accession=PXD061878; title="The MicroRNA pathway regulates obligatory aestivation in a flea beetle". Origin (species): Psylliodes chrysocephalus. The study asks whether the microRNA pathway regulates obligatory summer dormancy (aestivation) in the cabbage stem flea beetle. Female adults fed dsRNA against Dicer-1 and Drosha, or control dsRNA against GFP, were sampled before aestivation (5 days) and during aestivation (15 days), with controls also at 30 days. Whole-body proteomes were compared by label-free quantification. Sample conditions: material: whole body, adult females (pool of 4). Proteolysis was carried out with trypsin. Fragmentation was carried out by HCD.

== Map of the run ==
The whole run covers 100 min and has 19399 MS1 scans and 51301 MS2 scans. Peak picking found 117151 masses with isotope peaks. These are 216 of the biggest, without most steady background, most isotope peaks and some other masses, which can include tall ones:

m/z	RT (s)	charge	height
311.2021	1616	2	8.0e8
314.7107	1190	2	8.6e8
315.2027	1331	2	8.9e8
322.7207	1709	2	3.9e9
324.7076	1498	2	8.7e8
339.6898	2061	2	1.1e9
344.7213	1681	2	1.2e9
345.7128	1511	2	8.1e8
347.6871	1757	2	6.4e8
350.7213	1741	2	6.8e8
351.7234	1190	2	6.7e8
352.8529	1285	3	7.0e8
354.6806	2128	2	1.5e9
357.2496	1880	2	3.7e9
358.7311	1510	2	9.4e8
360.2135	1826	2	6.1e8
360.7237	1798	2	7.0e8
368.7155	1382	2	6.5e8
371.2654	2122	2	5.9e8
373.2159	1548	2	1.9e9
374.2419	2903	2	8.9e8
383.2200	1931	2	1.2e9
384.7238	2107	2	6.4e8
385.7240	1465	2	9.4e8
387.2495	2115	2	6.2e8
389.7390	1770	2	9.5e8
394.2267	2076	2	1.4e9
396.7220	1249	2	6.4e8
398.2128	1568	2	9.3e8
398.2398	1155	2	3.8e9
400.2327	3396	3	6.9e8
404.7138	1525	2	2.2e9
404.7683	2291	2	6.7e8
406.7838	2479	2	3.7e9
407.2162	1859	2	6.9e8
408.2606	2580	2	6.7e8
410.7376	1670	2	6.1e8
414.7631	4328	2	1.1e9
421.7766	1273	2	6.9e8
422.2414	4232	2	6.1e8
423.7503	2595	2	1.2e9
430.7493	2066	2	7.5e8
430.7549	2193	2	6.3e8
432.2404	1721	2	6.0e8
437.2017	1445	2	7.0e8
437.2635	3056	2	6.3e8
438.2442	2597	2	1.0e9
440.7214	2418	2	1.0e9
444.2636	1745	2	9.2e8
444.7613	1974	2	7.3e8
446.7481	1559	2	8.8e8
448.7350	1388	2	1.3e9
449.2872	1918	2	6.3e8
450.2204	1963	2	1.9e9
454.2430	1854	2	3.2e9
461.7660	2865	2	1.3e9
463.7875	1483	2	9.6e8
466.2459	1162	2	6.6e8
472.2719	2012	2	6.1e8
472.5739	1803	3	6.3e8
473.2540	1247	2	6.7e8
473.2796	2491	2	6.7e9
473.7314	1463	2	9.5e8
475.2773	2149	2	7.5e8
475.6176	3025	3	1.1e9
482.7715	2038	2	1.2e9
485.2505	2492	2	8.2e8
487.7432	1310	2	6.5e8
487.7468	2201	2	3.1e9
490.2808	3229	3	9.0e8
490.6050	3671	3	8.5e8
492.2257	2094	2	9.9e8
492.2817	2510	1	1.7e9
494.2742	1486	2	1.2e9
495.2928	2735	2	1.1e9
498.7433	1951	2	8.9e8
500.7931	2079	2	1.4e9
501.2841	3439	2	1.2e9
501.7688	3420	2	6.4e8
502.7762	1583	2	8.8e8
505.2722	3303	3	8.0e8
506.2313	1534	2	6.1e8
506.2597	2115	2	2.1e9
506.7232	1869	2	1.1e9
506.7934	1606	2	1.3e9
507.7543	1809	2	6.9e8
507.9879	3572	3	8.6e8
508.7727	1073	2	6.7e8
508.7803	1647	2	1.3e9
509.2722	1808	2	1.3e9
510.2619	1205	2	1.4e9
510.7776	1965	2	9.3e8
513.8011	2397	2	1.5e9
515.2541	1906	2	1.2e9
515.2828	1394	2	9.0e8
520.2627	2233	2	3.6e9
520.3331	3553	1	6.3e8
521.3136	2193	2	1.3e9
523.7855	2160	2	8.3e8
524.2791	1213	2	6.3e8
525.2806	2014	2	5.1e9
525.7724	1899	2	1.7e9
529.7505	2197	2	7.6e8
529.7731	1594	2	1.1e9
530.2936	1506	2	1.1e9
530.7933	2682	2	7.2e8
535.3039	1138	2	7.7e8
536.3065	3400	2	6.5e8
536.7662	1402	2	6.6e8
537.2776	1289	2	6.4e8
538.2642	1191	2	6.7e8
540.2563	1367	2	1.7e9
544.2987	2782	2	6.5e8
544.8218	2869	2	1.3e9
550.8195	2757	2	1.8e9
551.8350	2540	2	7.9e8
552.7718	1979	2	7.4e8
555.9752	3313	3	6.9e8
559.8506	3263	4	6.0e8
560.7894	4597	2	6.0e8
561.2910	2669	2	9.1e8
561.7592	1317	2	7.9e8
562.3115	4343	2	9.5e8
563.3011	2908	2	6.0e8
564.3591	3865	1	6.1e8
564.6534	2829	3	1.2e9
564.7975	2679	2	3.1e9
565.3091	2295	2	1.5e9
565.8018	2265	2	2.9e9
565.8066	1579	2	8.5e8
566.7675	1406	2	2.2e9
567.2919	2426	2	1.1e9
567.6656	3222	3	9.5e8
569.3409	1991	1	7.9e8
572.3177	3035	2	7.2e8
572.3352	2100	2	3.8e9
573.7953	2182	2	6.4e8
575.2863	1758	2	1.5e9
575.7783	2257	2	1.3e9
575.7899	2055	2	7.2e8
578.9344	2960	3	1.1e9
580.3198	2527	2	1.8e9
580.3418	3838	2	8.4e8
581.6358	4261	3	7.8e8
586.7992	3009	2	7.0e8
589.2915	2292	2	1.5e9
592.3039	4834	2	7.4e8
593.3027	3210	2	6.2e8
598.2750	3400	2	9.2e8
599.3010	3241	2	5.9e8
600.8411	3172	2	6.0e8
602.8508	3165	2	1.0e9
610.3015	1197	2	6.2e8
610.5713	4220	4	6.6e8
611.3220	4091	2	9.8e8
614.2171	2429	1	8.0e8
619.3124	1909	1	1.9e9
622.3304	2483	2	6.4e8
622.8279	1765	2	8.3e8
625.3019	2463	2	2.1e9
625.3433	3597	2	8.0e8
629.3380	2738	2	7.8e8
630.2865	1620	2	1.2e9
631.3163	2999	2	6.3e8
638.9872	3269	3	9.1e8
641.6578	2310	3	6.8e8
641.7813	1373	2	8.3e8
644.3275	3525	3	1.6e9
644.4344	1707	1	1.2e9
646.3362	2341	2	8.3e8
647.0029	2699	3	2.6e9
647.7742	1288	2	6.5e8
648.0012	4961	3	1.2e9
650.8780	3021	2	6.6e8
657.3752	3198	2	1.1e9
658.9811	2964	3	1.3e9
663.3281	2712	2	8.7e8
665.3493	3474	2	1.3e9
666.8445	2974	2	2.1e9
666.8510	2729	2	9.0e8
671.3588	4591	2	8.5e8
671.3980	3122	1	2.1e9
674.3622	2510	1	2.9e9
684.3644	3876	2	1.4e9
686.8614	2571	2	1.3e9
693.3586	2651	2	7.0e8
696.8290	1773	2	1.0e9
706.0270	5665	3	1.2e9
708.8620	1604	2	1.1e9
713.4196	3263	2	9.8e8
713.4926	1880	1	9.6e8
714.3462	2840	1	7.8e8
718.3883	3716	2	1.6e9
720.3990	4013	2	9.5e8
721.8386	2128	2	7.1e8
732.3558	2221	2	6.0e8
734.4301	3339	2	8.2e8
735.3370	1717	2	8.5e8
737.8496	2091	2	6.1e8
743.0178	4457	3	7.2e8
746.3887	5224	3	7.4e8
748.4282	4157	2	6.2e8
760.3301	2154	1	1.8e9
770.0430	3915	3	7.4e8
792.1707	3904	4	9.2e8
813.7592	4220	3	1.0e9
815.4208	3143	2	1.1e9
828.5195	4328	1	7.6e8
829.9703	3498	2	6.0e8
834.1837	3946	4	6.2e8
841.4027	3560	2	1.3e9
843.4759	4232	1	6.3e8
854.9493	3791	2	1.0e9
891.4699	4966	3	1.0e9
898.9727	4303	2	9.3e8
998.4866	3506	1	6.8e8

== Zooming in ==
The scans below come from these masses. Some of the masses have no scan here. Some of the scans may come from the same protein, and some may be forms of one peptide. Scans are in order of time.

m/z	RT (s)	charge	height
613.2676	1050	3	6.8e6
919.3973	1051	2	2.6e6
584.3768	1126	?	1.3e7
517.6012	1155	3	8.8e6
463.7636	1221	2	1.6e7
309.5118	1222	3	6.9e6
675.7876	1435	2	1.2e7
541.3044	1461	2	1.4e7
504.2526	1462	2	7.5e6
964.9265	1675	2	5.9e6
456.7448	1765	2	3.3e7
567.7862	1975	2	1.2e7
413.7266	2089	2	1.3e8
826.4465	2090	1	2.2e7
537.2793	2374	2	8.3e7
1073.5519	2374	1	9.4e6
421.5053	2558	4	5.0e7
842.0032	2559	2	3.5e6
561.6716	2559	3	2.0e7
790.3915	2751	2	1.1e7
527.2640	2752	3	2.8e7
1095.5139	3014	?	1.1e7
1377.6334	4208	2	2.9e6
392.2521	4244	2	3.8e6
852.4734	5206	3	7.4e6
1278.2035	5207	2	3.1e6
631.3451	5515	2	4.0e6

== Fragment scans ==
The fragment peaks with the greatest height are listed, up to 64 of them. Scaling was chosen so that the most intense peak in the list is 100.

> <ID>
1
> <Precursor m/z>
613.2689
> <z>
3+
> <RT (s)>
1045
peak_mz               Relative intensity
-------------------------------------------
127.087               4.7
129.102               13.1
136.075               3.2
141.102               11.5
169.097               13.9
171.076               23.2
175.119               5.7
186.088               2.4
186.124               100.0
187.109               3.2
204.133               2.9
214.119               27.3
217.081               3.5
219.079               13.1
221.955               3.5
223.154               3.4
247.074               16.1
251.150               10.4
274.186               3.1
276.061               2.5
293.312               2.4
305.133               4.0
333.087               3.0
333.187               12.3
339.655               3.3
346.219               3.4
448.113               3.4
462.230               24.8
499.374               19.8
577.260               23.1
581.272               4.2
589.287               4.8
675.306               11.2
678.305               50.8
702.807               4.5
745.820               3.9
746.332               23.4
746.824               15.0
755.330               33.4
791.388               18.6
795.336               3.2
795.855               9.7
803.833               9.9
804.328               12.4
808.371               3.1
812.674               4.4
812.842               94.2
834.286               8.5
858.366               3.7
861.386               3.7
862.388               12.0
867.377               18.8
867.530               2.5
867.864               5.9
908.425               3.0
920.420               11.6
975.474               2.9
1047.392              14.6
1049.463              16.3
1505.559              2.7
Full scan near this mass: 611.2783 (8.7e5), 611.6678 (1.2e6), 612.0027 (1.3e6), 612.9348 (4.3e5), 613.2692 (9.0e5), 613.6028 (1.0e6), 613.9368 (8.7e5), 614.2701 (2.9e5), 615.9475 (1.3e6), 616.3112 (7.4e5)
Top hit: NVDC[+57.0215]GDKEEITDEASR
Confidence in the match: 99%
Next best: none found
Protein: Chitin-binding type-2 domain-containing protein (PSYICH_LOCUS13953, A0A9P0GF50)
Peak annotations: 175.119: y1, 333.187: y3, 462.230: y4, 577.260: y5, 678.305: y6, 339.655: y6++, 791.388: y7, 920.420: y8, 1049.463: y9, 589.287: y10++, 675.306: y12++, 755.330: y13++, 812.842: y14++, 862.388: y15++, 214.119: b2, 1047.392: b9, 746.332: y13-H2O++, 746.824: y13-NH3++, 803.833: y14-H2O++, 804.328: y14-NH3++, 186.124: a2, 217.081: internal TD, 333.087: internal DC[+57.0215]G, 448.113: internal DC[+57.0215]GD

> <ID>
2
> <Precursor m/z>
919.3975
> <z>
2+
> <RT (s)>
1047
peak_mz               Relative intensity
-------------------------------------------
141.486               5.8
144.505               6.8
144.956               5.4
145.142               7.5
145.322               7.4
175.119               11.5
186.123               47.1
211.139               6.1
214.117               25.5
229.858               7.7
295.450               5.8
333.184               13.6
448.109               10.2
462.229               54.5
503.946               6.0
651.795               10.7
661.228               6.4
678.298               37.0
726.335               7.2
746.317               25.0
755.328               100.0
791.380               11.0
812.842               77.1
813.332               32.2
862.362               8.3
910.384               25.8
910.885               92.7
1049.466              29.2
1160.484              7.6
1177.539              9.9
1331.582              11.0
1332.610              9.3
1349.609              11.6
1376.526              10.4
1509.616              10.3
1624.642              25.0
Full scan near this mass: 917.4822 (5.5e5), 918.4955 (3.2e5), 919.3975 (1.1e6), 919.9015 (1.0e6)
The same neutral mass as scan 1, in a different charge state and at about the same time. The peaks in common include scan 1's y1, y3, y4, y6, y7, y9, y13++ and y14++.
Top hit: NVDC[+57.0215]GDKEEITDEASR
Confidence in the match: 99%
Next best: none found
Protein: Chitin-binding type-2 domain-containing protein (PSYICH_LOCUS13953, A0A9P0GF50)
Peak annotations: 175.119: y1, 333.184: y3, 462.229: y4, 678.298: y6, 791.380: y7, 1049.466: y9, 1177.539: y10, 1349.609: y12, 1509.616: y13, 755.328: y13++, 1624.642: y14, 812.842: y14++, 862.362: y15++, 214.117: b2, 661.228: b6, 1160.484: b10, 1331.582: y12-H2O, 1332.610: y12-NH3, 746.317: y13-H2O++, 186.123: a2, 910.384: p-H2O++, 910.885: p-NH3++, 448.109: internal DC[+57.0215]GD

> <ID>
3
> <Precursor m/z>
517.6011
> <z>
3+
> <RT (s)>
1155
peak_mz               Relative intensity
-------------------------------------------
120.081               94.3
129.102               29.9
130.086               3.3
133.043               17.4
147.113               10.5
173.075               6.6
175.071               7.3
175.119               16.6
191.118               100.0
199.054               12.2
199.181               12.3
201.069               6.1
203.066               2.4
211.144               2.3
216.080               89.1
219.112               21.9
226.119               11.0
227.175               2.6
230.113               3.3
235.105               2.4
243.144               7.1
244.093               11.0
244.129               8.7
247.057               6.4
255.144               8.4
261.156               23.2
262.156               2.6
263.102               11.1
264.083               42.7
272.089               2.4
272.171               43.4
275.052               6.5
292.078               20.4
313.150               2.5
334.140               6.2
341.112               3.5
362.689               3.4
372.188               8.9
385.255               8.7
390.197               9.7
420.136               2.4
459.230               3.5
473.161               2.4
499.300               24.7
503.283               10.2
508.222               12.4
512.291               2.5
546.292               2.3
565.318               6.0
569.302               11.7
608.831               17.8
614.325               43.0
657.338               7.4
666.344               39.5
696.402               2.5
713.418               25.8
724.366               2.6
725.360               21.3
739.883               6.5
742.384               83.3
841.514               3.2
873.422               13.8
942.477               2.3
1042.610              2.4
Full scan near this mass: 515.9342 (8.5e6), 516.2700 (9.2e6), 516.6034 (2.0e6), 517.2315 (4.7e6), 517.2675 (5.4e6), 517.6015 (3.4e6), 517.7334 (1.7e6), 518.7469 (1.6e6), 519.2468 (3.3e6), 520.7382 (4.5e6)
Top hit: AFDSSSNKPIIENK as its M+1 isotope
Confidence in the match: 99%
Next best: none found
Protein: NIF3-like protein 1 (PSYICH_LOCUS12375, A0A9P0GGH0)
Peak annotations: 147.113: y1, 261.156: y2, 390.197: y3, 503.283: y4, 713.418: y6, 841.514: y7, 565.318: y10++, 608.831: y11++, 666.344: y12++, 739.883: y13++, 219.112: b2, 334.140: b3, 129.102: y1-H2O, 130.086: y1-NH3, 243.144: y2-H2O, 244.129: y2-NH3, 372.188: y3-H2O, 657.338: y12-H2O++, 191.118: a2, 120.081: immonium F

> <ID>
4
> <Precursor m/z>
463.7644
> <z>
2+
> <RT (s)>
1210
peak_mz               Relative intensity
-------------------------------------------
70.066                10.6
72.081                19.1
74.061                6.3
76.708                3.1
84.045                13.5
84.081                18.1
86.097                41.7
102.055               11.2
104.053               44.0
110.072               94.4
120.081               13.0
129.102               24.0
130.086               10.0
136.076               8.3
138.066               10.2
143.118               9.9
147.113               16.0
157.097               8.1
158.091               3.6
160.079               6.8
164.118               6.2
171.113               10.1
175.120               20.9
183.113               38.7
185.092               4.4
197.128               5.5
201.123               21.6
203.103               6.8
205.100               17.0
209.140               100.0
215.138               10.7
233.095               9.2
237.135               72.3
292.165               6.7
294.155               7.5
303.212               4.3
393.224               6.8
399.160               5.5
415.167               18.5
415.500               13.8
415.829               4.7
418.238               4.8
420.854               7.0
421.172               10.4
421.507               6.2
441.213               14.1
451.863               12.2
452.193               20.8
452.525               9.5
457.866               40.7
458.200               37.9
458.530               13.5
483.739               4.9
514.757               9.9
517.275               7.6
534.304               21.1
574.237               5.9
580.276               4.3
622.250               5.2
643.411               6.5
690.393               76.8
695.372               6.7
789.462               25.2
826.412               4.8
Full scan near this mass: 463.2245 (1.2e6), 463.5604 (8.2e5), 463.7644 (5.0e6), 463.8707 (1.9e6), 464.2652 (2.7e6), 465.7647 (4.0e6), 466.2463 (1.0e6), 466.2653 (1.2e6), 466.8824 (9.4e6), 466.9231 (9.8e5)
Top hit: HVGVPYVR
Confidence in the match: 98%
Next best: none found
Protein: NIF3-like protein 1 (PSYICH_LOCUS12375, A0A9P0GGH0)
Peak annotations: 175.120: y1, 534.304: y4, 690.393: y6, 789.462: y7, 237.135: b2, 294.155: b3, 393.224: b4, 158.091: y1-NH3, 517.275: y4-NH3, 209.140: a2, 129.102: internal VG-CO, 157.097: internal VG, 197.128: internal VP, 70.066: immonium P, 72.081: immonium V, 110.072: immonium H, 136.076: immonium Y

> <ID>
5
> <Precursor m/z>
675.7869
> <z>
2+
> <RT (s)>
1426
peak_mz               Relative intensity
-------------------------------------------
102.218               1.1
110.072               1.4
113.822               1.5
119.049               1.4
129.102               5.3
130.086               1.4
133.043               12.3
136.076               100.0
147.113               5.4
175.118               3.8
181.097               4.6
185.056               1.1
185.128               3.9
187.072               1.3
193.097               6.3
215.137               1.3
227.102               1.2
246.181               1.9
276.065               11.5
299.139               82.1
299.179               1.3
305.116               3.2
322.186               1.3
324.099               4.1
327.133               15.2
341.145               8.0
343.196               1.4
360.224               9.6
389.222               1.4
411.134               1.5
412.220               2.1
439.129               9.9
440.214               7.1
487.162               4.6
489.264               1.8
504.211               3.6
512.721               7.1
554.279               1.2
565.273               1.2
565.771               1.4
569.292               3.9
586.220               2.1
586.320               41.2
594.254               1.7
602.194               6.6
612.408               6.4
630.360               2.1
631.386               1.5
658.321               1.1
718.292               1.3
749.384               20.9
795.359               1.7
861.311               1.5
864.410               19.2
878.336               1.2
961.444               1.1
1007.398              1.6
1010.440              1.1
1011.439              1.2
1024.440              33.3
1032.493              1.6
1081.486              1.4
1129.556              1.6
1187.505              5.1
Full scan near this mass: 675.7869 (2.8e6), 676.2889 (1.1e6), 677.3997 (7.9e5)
Top hit: YYC[+57.0215]DYPENVK
Confidence in the match: 99%
Next best: none found
Protein: Chitin-binding type-2 domain-containing protein (PSYICH_LOCUS13953, A0A9P0GF50)
Peak annotations: 147.113: y1, 246.181: y2, 360.224: y3, 489.264: y4, 586.320: y5, 749.384: y6, 864.410: y7, 1024.440: y8, 512.721: y8++, 1187.505: y9, 594.254: y9++, 327.133: b2, 487.162: b3, 602.194: b4, 129.102: y1-H2O, 130.086: y1-NH3, 343.196: y3-NH3, 569.292: y5-NH3, 504.211: y8-NH3++, 299.139: a2, 227.102: internal PE, 276.065: internal C[+57.0215]D, 324.099: internal YC[+57.0215], 341.145: internal PEN, 439.129: internal YC[+57.0215]D, 440.214: internal PENV, 133.043: immonium C(cam), 136.076: immonium Y

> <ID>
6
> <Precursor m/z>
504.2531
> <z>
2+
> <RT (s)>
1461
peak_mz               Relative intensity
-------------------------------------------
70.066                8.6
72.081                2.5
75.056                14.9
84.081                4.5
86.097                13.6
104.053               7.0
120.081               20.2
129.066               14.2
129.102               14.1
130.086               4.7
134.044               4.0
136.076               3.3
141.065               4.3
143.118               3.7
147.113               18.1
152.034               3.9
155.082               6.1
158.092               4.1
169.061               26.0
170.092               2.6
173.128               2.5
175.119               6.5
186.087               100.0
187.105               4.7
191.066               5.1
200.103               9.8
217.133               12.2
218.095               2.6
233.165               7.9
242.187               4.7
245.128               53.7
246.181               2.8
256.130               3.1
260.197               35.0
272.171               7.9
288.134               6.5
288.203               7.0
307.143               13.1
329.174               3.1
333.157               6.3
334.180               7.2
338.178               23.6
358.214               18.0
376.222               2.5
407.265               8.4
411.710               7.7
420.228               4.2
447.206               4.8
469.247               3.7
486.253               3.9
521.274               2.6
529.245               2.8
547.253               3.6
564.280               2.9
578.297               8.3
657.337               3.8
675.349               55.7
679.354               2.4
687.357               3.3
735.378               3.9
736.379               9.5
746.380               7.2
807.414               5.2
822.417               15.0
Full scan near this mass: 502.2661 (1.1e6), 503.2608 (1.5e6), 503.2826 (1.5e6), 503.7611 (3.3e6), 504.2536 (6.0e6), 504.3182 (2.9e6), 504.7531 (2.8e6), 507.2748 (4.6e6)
Top hit: GQFPGTLC[+57.0215]K
Confidence in the match: 99%
Next best: none found
Protein: Chitin-binding type-2 domain-containing protein (PSYICH_LOCUS13953, A0A9P0GF50)
Peak annotations: 147.113: y1, 307.143: y2, 420.228: y3, 521.274: y4, 578.297: y5, 675.349: y6, 338.178: y6++, 822.417: y7, 411.710: y7++, 186.087: b2, 333.157: b3, 129.102: y1-H2O, 130.086: y1-NH3, 657.337: y6-H2O, 329.174: y6-H2O++, 169.061: b2-NH3, 158.092: a2, 155.082: internal PG, 217.133: internal FP-CO, 245.128: internal FP, 256.130: internal PGT, 529.245: internal PGTLC[+57.0215], 70.066: immonium P, 84.081: immonium K-NH3, 86.097: immonium L/I, 120.081: immonium F

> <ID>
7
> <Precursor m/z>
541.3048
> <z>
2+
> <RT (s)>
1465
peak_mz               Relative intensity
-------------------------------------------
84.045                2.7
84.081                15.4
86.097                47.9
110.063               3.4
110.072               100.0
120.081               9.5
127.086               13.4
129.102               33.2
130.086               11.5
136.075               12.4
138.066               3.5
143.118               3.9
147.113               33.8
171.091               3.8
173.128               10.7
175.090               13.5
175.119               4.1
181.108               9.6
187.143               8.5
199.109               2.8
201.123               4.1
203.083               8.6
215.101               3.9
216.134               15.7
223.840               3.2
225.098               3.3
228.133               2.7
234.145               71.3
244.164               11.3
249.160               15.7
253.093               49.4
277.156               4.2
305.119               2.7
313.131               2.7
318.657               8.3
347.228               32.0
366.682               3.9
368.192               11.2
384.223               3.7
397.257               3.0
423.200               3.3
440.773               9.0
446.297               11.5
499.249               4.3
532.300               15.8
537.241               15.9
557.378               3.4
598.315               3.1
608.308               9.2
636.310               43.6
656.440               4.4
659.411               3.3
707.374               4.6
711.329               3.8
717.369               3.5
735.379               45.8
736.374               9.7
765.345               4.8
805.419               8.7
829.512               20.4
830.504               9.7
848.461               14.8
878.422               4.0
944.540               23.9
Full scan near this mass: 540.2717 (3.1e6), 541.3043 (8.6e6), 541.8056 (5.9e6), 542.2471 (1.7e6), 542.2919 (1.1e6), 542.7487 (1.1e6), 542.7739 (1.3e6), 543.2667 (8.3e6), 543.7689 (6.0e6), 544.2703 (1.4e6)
Top hit: HDGLNVVLSK
Confidence in the match: 99%
Next best: none found
Protein: NIF3-like protein 1 (PSYICH_LOCUS12375, A0A9P0GGH0)
Peak annotations: 147.113: y1, 234.145: y2, 347.228: y3, 446.297: y4, 659.411: y6, 829.512: y8, 944.540: y9, 253.093: b2, 423.200: b4, 537.241: b5, 636.310: b6, 318.657: b6++, 735.379: b7, 368.192: b7++, 848.461: b8, 129.102: y1-H2O, 130.086: y1-NH3, 216.134: y2-H2O, 717.369: b7-H2O, 225.098: a2, 532.300: p-H2O++, 173.128: internal LS-CO, 201.123: internal LS, 228.133: internal LN, 384.223: internal GLNV, 84.081: immonium K-NH3, 86.097: immonium L/I, 110.072: immonium H

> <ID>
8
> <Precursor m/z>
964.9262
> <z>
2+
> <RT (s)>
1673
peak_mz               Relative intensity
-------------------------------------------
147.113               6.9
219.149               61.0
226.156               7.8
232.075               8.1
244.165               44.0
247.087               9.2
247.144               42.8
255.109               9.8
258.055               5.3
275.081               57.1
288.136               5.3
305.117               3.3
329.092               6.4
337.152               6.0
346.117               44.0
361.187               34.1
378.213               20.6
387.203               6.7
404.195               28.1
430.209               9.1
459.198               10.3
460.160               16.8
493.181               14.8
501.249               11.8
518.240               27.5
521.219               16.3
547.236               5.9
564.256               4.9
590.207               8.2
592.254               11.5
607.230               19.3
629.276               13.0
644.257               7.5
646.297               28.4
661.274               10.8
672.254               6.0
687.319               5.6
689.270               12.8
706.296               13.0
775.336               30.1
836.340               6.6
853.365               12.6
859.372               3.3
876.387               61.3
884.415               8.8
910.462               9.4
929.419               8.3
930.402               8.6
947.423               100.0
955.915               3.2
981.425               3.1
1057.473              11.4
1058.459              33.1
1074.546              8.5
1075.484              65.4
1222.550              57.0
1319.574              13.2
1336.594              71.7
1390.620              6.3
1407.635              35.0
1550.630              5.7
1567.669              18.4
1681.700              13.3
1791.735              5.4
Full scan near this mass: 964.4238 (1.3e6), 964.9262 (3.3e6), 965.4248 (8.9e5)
Top hit: FVNC[+57.0215]ANFQATEQNC[+57.0215]PK as its M+1 isotope
Confidence in the match: 99%
Next best: none found
Protein: Chitin-binding type-2 domain-containing protein (PSYICH_LOCUS13953, A0A9P0GF50)
Peak annotations: 147.113: y1, 244.165: y2, 404.195: y3, 518.240: y4, 646.297: y5, 775.336: y6, 876.387: y7, 947.423: y8, 1075.484: y9, 1222.550: y10, 1336.594: y11, 1407.635: y12, 1567.669: y13, 1681.700: y14, 247.144: b2, 361.187: b3, 521.219: b4, 592.254: b5, 706.296: b6, 853.365: b7, 981.425: b8, 226.156: y2-H2O, 629.276: y5-NH3, 929.419: y8-H2O, 930.402: y8-NH3, 1057.473: y9-H2O, 1058.459: y9-NH3, 1319.574: y11-NH3, 1550.630: y13-NH3, 689.270: b6-NH3, 836.340: b7-NH3, 219.149: a2, 564.256: a5, 955.915: p-NH3++, 232.075: internal C[+57.0215]A, 247.087: internal NC[+57.0215]-CO, 275.081: internal NC[+57.0215], 346.117: internal NC[+57.0215]A, 460.160: internal NC[+57.0215]AN

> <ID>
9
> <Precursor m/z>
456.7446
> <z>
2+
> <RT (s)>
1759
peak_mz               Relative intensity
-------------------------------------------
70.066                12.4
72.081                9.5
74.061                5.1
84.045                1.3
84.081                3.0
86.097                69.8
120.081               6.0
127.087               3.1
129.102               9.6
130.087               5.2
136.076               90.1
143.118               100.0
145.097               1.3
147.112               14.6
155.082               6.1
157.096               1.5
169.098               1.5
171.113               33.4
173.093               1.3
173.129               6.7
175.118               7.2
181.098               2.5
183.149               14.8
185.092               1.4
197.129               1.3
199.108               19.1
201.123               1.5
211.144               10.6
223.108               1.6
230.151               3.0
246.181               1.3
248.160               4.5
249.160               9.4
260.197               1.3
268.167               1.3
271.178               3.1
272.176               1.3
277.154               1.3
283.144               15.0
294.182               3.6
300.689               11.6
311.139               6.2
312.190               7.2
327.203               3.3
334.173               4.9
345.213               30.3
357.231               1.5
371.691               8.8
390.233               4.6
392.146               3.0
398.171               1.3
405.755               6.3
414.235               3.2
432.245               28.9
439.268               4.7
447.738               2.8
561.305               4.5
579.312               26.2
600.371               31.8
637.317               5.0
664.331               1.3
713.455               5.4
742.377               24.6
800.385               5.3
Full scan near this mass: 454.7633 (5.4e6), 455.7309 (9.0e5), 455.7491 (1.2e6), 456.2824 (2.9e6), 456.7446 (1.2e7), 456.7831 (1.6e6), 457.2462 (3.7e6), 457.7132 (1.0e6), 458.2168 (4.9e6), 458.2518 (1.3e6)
Top hit: GLYFSPTK
Confidence in the match: 99%
Next best: none found
Protein: Chitin-binding type-2 domain-containing protein (PSYICH_LOCUS13953, A0A9P0GF50)
Peak annotations: 147.112: y1, 248.160: y2, 345.213: y3, 432.245: y4, 579.312: y5, 742.377: y6, 371.691: y6++, 171.113: b2, 334.173: b3, 129.102: y1-H2O, 130.087: y1-NH3, 230.151: y2-H2O, 327.203: y3-H2O, 414.235: y4-H2O, 561.305: y5-H2O, 143.118: a2, 447.738: p-H2O++, 157.096: internal SP-CO, 181.098: internal PT-H2O, 185.092: internal SP, 199.108: internal PT, 249.160: internal LY-CO, 277.154: internal LY, 283.144: internal YF-CO, 311.139: internal YF, 398.171: internal YFS, 70.066: immonium P, 74.061: immonium T, 84.081: immonium K-NH3, 86.097: immonium L/I, 120.081: immonium F, 136.076: immonium Y

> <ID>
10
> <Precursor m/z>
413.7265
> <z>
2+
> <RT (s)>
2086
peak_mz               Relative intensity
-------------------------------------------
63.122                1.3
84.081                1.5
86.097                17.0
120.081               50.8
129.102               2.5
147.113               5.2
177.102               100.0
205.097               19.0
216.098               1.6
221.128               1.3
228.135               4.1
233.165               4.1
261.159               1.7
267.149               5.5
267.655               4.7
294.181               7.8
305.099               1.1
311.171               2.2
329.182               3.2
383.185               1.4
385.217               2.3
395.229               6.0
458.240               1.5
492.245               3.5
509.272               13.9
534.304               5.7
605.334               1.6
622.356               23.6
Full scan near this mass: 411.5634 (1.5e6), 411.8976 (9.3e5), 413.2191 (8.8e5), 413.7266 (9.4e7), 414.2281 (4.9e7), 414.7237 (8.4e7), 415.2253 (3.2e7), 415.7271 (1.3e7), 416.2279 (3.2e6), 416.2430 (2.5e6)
Top hit: GFLNTFK
Confidence in the match: 99%
Next best: none found
Protein: NIF3-like protein 1 (PSYICH_LOCUS12375, A0A9P0GGH0)
Peak annotations: 147.113: y1, 294.181: y2, 395.229: y3, 509.272: y4, 622.356: y5, 385.217: y6++, 205.097: b2, 129.102: y1-H2O, 492.245: y4-NH3, 605.334: y5-NH3, 177.102: a2, 216.098: internal NT, 228.135: internal LN, 233.165: internal FL-CO, 261.159: internal FL, 311.171: internal LNT-H2O, 329.182: internal LNT, 84.081: immonium K-NH3, 86.097: immonium L/I, 120.081: immonium F

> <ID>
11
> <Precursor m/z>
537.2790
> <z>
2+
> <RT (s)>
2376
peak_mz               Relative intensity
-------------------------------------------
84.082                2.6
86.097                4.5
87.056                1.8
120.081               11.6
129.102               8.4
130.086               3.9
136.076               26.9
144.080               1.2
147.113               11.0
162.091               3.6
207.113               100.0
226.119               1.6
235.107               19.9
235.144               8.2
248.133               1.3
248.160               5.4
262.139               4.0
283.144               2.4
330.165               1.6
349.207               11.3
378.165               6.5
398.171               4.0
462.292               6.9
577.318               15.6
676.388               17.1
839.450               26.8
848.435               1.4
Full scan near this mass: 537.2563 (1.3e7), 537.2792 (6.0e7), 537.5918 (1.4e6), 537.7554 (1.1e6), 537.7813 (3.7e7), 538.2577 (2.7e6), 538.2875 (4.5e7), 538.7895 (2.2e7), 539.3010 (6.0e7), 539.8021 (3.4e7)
Top hit: SFYVDITTK
Confidence in the match: 99%
Next best: none found
Protein: Chitin-binding type-2 domain-containing protein (PSYICH_LOCUS13953, A0A9P0GF50)
Peak annotations: 147.113: y1, 248.160: y2, 349.207: y3, 462.292: y4, 577.318: y5, 676.388: y6, 839.450: y7, 235.107: b2, 398.171: b3, 129.102: y1-H2O, 130.086: y1-NH3, 207.113: a2, 330.165: internal DIT, 378.165: internal YVD, 84.082: immonium K-NH3, 86.097: immonium L/I, 120.081: immonium F, 136.076: immonium Y

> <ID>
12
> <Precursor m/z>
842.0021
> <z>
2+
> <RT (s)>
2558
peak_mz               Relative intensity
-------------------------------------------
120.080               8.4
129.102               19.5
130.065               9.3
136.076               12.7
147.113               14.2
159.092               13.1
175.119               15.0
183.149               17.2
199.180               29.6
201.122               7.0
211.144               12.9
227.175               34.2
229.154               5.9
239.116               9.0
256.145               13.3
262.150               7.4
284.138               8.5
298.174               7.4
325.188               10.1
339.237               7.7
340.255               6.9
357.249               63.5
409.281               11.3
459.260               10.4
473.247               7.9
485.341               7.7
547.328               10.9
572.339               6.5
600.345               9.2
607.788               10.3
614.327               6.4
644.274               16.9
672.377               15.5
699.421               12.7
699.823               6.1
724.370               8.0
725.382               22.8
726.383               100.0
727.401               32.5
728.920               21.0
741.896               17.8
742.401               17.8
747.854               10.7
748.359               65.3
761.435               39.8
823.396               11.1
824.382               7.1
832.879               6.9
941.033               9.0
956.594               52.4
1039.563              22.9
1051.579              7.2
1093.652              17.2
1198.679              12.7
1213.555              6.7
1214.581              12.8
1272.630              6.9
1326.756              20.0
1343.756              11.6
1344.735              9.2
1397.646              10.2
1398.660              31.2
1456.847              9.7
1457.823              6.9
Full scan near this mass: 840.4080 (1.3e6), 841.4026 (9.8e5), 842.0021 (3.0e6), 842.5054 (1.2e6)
Top hit: LIISYHPNIFKPLK
Confidence in the match: 99%
Next best: none found
Protein: NIF3-like protein 1 (PSYICH_LOCUS12375, A0A9P0GGH0)
Peak annotations: 147.113: y1, 357.249: y3, 485.341: y4, 956.594: y8, 1093.652: y9, 547.328: y9++, 1343.756: y11, 672.377: y11++, 1456.847: y12, 728.920: y12++, 227.175: b2, 340.255: b3, 1051.579: b9, 1326.756: b11, 129.102: y1-H2O, 339.237: y3-H2O, 409.281: b4-H2O, 572.339: b5-H2O, 199.180: a2, 325.188: internal PNI, 120.080: immonium F, 136.076: immonium Y

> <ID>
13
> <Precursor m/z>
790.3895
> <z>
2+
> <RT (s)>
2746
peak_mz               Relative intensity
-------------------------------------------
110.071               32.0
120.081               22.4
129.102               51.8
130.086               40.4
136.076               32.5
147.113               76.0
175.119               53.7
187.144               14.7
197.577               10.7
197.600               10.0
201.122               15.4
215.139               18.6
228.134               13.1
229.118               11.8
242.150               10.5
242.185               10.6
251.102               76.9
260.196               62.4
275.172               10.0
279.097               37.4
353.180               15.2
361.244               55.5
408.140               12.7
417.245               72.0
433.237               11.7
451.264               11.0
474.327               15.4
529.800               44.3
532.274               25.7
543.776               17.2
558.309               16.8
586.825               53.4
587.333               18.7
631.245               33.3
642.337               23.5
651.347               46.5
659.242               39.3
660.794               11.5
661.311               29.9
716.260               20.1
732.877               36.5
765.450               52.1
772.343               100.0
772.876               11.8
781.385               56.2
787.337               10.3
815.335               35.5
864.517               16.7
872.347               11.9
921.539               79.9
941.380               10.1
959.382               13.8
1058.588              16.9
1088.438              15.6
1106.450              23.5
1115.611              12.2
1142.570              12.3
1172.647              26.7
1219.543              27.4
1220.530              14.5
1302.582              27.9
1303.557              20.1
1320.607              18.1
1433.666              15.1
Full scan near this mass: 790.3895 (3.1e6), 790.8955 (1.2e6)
Top hit: DYEGGHGVGSFLTLK
Confidence in the match: 99%
Next best: none found
Protein: NIF3-like protein 1 (PSYICH_LOCUS12375, A0A9P0GGH0)
Peak annotations: 147.113: y1, 260.196: y2, 361.244: y3, 474.327: y4, 765.450: y7, 864.517: y8, 921.539: y9, 1058.588: y10, 529.800: y10++, 1115.611: y11, 558.309: y11++, 1172.647: y12, 586.825: y12++, 651.347: y13++, 732.877: y14++, 279.097: b2, 408.140: b3, 659.242: b6, 716.260: b7, 815.335: b8, 872.347: b9, 959.382: b10, 1106.450: b11, 1219.543: b12, 660.794: b13++, 1433.666: b14, 129.102: y1-H2O, 130.086: y1-NH3, 242.185: y2-H2O, 642.337: y13-H2O++, 941.380: b10-H2O, 1088.438: b11-H2O, 1302.582: b13-H2O, 251.102: a2, 631.245: a6, 787.337: a8, 781.385: p-H2O++, 187.144: internal LT-CO, 215.139: internal LT, 110.071: immonium H, 120.081: immonium F, 136.076: immonium Y

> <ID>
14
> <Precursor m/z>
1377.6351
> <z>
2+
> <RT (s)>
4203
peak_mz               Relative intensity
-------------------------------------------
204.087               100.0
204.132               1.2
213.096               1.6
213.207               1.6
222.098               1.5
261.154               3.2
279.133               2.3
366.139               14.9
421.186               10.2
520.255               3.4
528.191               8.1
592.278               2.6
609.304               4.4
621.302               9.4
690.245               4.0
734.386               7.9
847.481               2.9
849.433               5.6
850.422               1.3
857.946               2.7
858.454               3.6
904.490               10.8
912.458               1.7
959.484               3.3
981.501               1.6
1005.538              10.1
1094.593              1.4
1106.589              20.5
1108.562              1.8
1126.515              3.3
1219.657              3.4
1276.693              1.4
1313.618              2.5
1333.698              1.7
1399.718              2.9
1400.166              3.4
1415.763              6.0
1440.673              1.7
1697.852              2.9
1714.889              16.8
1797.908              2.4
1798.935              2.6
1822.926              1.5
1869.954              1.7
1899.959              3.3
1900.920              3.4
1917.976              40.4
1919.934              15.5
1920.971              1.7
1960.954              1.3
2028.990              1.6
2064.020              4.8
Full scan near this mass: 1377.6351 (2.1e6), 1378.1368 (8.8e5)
Top hit: FSFN[+1038.3751]ITTGLLTVC[+57.0215]GGK as its M+1 isotope
Confidence in the match: 90%
Next best: none found
Protein: Chitin-binding type-2 domain-containing protein (PSYICH_LOCUS13953, A0A9P0GF50)
Peak annotations: 204.132: y2, 261.154: y3, 421.186: y4, 520.255: y5, 621.302: y6, 734.386: y7, 847.481: y8, 904.490: y9, 1005.538: y10, 1106.589: y11, 1219.657: y12, 1333.698: y13, 609.304: b5, 981.501: b9, 1094.593: b10, 592.278: b5-NH3, 850.422: b8-H2O, 1276.693: b12-H2O, 204.087: HexNAc oxonium, 366.139: HexHexNAc oxonium, 528.191: Hex2HexNAc oxonium, 857.946: Y0++, 959.484: Y1++, 1714.889: Y0, 1917.976: Y1, 2064.020: Y1+Fuc, 858.454: Y0++ isotope

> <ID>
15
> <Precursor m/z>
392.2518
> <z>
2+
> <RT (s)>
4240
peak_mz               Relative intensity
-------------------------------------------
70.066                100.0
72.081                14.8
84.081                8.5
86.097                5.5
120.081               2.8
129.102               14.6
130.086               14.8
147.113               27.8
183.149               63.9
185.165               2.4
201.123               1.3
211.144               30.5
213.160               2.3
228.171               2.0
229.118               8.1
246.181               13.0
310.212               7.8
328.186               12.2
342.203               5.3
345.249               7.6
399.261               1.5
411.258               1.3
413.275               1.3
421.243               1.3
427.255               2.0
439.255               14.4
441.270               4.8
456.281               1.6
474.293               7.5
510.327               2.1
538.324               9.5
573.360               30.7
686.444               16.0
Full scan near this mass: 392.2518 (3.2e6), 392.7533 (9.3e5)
Top hit: PLVEVVK
Confidence in the match: 99%
Next best: none found
Protein: NIF3-like protein 1 (PSYICH_LOCUS12375, A0A9P0GGH0)
Peak annotations: 147.113: y1, 246.181: y2, 345.249: y3, 474.293: y4, 573.360: y5, 686.444: y6, 211.144: b2, 310.212: b3, 439.255: b4, 538.324: b5, 129.102: y1-H2O, 130.086: y1-NH3, 228.171: y2-H2O, 456.281: y4-H2O, 421.243: b4-H2O, 183.149: a2, 411.258: a4, 510.327: a5, 185.165: internal LV-CO, 201.123: internal VE-CO, 213.160: internal LV, 229.118: internal VE, 328.186: internal VEV, 342.203: internal LVE, 427.255: internal VEVV, 441.270: internal LVEV, 70.066: immonium P, 72.081: immonium V, 84.081: immonium K-NH3, 86.097: immonium L/I

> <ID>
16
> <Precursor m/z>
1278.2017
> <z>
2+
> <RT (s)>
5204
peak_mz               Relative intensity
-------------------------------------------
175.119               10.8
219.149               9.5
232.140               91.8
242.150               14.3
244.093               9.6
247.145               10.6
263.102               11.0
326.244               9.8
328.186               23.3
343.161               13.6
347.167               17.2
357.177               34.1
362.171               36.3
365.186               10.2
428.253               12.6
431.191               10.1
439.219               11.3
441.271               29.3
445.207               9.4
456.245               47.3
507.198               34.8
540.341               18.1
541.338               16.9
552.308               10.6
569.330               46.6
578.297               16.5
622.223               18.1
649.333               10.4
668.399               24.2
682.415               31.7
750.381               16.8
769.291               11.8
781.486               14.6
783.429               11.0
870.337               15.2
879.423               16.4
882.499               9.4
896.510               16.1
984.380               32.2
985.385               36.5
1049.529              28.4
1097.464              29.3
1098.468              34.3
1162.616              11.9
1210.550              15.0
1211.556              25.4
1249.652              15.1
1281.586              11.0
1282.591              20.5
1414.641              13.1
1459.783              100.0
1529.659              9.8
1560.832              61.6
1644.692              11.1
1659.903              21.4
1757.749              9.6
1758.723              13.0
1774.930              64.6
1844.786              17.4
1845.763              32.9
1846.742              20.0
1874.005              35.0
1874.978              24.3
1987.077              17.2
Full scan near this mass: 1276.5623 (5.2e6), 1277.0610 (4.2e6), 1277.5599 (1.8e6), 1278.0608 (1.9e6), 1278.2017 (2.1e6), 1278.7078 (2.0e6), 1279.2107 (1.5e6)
Top hit: IQDVLLVDVTPLSLGIETAGGVMSK
Confidence in the match: 99%
Next best: none found
Protein: Heat shock protein 70 (PSYICH_LOCUS95, A0A9P0CH00)
Peak annotations: 365.186: y3, 578.297: y6, 649.333: y7, 750.381: y8, 879.423: y9, 1049.529: y11, 1162.616: y12, 1249.652: y13, 1459.783: y15, 1560.832: y16, 1659.903: y17, 1774.930: y18, 1874.005: y19, 1987.077: y20, 242.150: b2, 357.177: b3, 456.245: b4, 569.330: b5, 682.415: b6, 781.486: b7, 896.510: b8, 439.219: b4-NH3, 552.308: b5-NH3, 428.253: a4, 541.338: a5, 244.093: internal QD, 326.244: internal VLL, 328.186: internal DVL, 343.161: internal QDV, 441.271: internal DVLL

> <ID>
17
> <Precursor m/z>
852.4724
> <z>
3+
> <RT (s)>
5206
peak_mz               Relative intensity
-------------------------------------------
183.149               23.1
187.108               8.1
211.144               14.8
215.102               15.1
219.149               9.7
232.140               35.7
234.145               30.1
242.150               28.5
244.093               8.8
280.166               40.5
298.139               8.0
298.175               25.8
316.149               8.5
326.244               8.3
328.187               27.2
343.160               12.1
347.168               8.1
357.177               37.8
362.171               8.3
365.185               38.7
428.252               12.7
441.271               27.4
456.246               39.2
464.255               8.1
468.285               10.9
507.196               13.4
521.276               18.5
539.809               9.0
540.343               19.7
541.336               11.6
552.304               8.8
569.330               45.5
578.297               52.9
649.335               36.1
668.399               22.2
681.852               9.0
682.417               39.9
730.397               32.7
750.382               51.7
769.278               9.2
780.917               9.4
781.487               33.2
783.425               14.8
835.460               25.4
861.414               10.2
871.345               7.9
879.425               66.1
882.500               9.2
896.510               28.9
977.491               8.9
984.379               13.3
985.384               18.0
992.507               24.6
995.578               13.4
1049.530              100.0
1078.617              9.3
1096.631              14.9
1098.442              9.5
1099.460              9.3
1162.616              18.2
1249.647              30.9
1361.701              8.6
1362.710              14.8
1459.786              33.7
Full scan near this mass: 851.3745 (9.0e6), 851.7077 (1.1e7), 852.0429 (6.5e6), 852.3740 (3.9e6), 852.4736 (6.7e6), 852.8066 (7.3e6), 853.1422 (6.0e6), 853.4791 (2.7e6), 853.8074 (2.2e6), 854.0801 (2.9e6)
The same neutral mass as scan 16, at another charge and at about the same time. Shared peaks include scan 16's y6, y7, y8, y9, y11, y12, y13 and y15.
Top hit: IQDVLLVDVTPLSLGIETAGGVMSK
Confidence in the match: 99%
Next best: none found
Protein: Heat shock protein 70 (PSYICH_LOCUS95, A0A9P0CH00)
Peak annotations: 234.145: y2, 365.185: y3, 464.255: y4, 521.276: y5, 578.297: y6, 649.335: y7, 750.382: y8, 879.425: y9, 992.507: y10, 1049.530: y11, 1162.616: y12, 1249.647: y13, 1459.786: y15, 730.397: y15++, 780.917: y16++, 242.150: b2, 357.177: b3, 456.246: b4, 569.330: b5, 682.417: b6, 781.487: b7, 896.510: b8, 995.578: b9, 1096.631: b10, 861.414: y9-H2O, 552.304: b5-NH3, 1078.617: b10-H2O, 428.252: a4, 541.336: a5, 183.149: internal PL-CO, 187.108: internal DV-CO, 211.144: internal PL, 215.102: internal DV, 244.093: internal QD, 280.166: internal VTP-H2O, 298.139: internal DVT-H2O, 298.175: internal VTP, 316.149: internal DVT, 326.244: internal VLL, 328.187: internal DVL, 343.160: internal QDV, 441.271: internal DVLL, 468.285: internal PLSLG

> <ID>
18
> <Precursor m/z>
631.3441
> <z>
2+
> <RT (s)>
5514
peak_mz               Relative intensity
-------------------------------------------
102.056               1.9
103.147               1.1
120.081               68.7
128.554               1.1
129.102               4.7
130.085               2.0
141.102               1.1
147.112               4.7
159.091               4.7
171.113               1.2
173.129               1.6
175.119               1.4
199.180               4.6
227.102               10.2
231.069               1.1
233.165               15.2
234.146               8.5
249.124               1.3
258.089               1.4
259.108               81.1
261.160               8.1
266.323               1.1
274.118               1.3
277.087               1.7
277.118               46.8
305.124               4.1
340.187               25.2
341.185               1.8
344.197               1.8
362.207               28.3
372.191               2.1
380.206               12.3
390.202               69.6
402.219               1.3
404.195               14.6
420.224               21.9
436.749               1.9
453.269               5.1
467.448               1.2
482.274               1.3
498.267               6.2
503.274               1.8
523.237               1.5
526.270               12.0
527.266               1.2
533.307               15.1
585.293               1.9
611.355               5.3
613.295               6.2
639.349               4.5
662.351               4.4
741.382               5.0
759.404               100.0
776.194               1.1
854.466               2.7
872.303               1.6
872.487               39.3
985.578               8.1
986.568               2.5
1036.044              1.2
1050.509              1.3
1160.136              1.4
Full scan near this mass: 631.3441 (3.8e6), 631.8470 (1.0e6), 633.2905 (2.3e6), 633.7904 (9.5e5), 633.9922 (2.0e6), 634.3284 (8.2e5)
Top hit: [+42.0106]-SFILPELWSK
Confidence in the match: 99%
Next best: none found
Protein: Methyltransferase type 11 domain-containing protein (PSYICH_LOCUS8959, A0A9P0CTZ5)
Peak annotations: 147.112: y1, 234.146: y2, 420.224: y3, 533.307: y4, 662.351: y5, 759.404: y6, 380.206: y6++, 872.487: y7, 436.749: y7++, 985.578: y8, 277.118: b2, 390.202: b3, 129.102: y1-H2O, 130.085: y1-NH3, 402.219: y3-H2O, 259.108: b2-H2O, 372.191: b3-H2O, 102.056: a1, 249.124: a2, 362.207: a3, 227.102: internal PE, 233.165: internal FI-CO, 261.160: internal FI, 274.118: internal WS, 340.187: internal LPE, 453.269: internal ILPE, 526.270: internal PELW, 613.295: internal PELWS, 120.081: immonium F, 159.091: immonium W

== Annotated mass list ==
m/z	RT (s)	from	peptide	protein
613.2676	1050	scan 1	NVDC[+57.0215]GDKEEITDEASR	Chitin-binding type-2 domain-containing protein (A0A9P0GF50)
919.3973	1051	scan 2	NVDC[+57.0215]GDKEEITDEASR	Chitin-binding type-2 domain-containing protein (A0A9P0GF50)
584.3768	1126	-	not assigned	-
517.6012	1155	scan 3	AFDSSSNKPIIENK as its M+1 isotope	NIF3-like protein 1 (A0A9P0GGH0)
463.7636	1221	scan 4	HVGVPYVR	NIF3-like protein 1 (A0A9P0GGH0)
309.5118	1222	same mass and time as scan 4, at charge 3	HVGVPYVR	NIF3-like protein 1 (A0A9P0GGH0)
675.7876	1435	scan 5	YYC[+57.0215]DYPENVK	Chitin-binding type-2 domain-containing protein (A0A9P0GF50)
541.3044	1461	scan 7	HDGLNVVLSK	NIF3-like protein 1 (A0A9P0GGH0)
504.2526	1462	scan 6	GQFPGTLC[+57.0215]K	Chitin-binding type-2 domain-containing protein (A0A9P0GF50)
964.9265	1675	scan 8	FVNC[+57.0215]ANFQATEQNC[+57.0215]PK as its M+1 isotope	Chitin-binding type-2 domain-containing protein (A0A9P0GF50)
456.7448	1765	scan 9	GLYFSPTK	Chitin-binding type-2 domain-containing protein (A0A9P0GF50)
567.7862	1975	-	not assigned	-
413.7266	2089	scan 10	GFLNTFK	NIF3-like protein 1 (A0A9P0GGH0)
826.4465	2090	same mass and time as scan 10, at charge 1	GFLNTFK	NIF3-like protein 1 (A0A9P0GGH0)
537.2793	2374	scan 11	SFYVDITTK	Chitin-binding type-2 domain-containing protein (A0A9P0GF50)
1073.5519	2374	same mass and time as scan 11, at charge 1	SFYVDITTK	Chitin-binding type-2 domain-containing protein (A0A9P0GF50)
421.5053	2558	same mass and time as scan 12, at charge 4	LIISYHPNIFKPLK	NIF3-like protein 1 (A0A9P0GGH0)
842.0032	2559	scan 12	LIISYHPNIFKPLK	NIF3-like protein 1 (A0A9P0GGH0)
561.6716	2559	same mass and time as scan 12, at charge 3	LIISYHPNIFKPLK	NIF3-like protein 1 (A0A9P0GGH0)
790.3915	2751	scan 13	DYEGGHGVGSFLTLK	NIF3-like protein 1 (A0A9P0GGH0)
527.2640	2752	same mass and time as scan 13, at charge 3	DYEGGHGVGSFLTLK	NIF3-like protein 1 (A0A9P0GGH0)
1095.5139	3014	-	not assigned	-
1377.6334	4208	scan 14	FSFN[+1038.3751]ITTGLLTVC[+57.0215]GGK as its M+1 isotope	Chitin-binding type-2 domain-containing protein (A0A9P0GF50)
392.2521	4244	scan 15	PLVEVVK	NIF3-like protein 1 (A0A9P0GGH0)
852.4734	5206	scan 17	IQDVLLVDVTPLSLGIETAGGVMSK	Heat shock protein 70 (A0A9P0CH00)
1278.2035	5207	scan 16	IQDVLLVDVTPLSLGIETAGGVMSK	Heat shock protein 70 (A0A9P0CH00)
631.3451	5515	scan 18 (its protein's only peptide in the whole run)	[+42.0106]-SFILPELWSK	Methyltransferase type 11 domain-containing protein (A0A9P0CTZ5) (rests on one peptide)

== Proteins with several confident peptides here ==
- Scans 1, 2, 5, 6, 8, 9, 11 and 14: 7 peptides of Chitin-binding type-2 domain-containing protein (PSYICH_LOCUS13953, A0A9P0GF50). These scans cover residues 47-70, 78-93, 103-111, 137-146, 281-296 and 320-328 of its 340 residues.
- Scans 3, 4, 7, 10, 12, 13 and 15: 7 peptides of NIF3-like protein 1 (PSYICH_LOCUS12375, A0A9P0GGH0). These scans cover residues 38-44, 97-110, 153-181, 196-203, 269-275 and 280-289 of its 298 residues.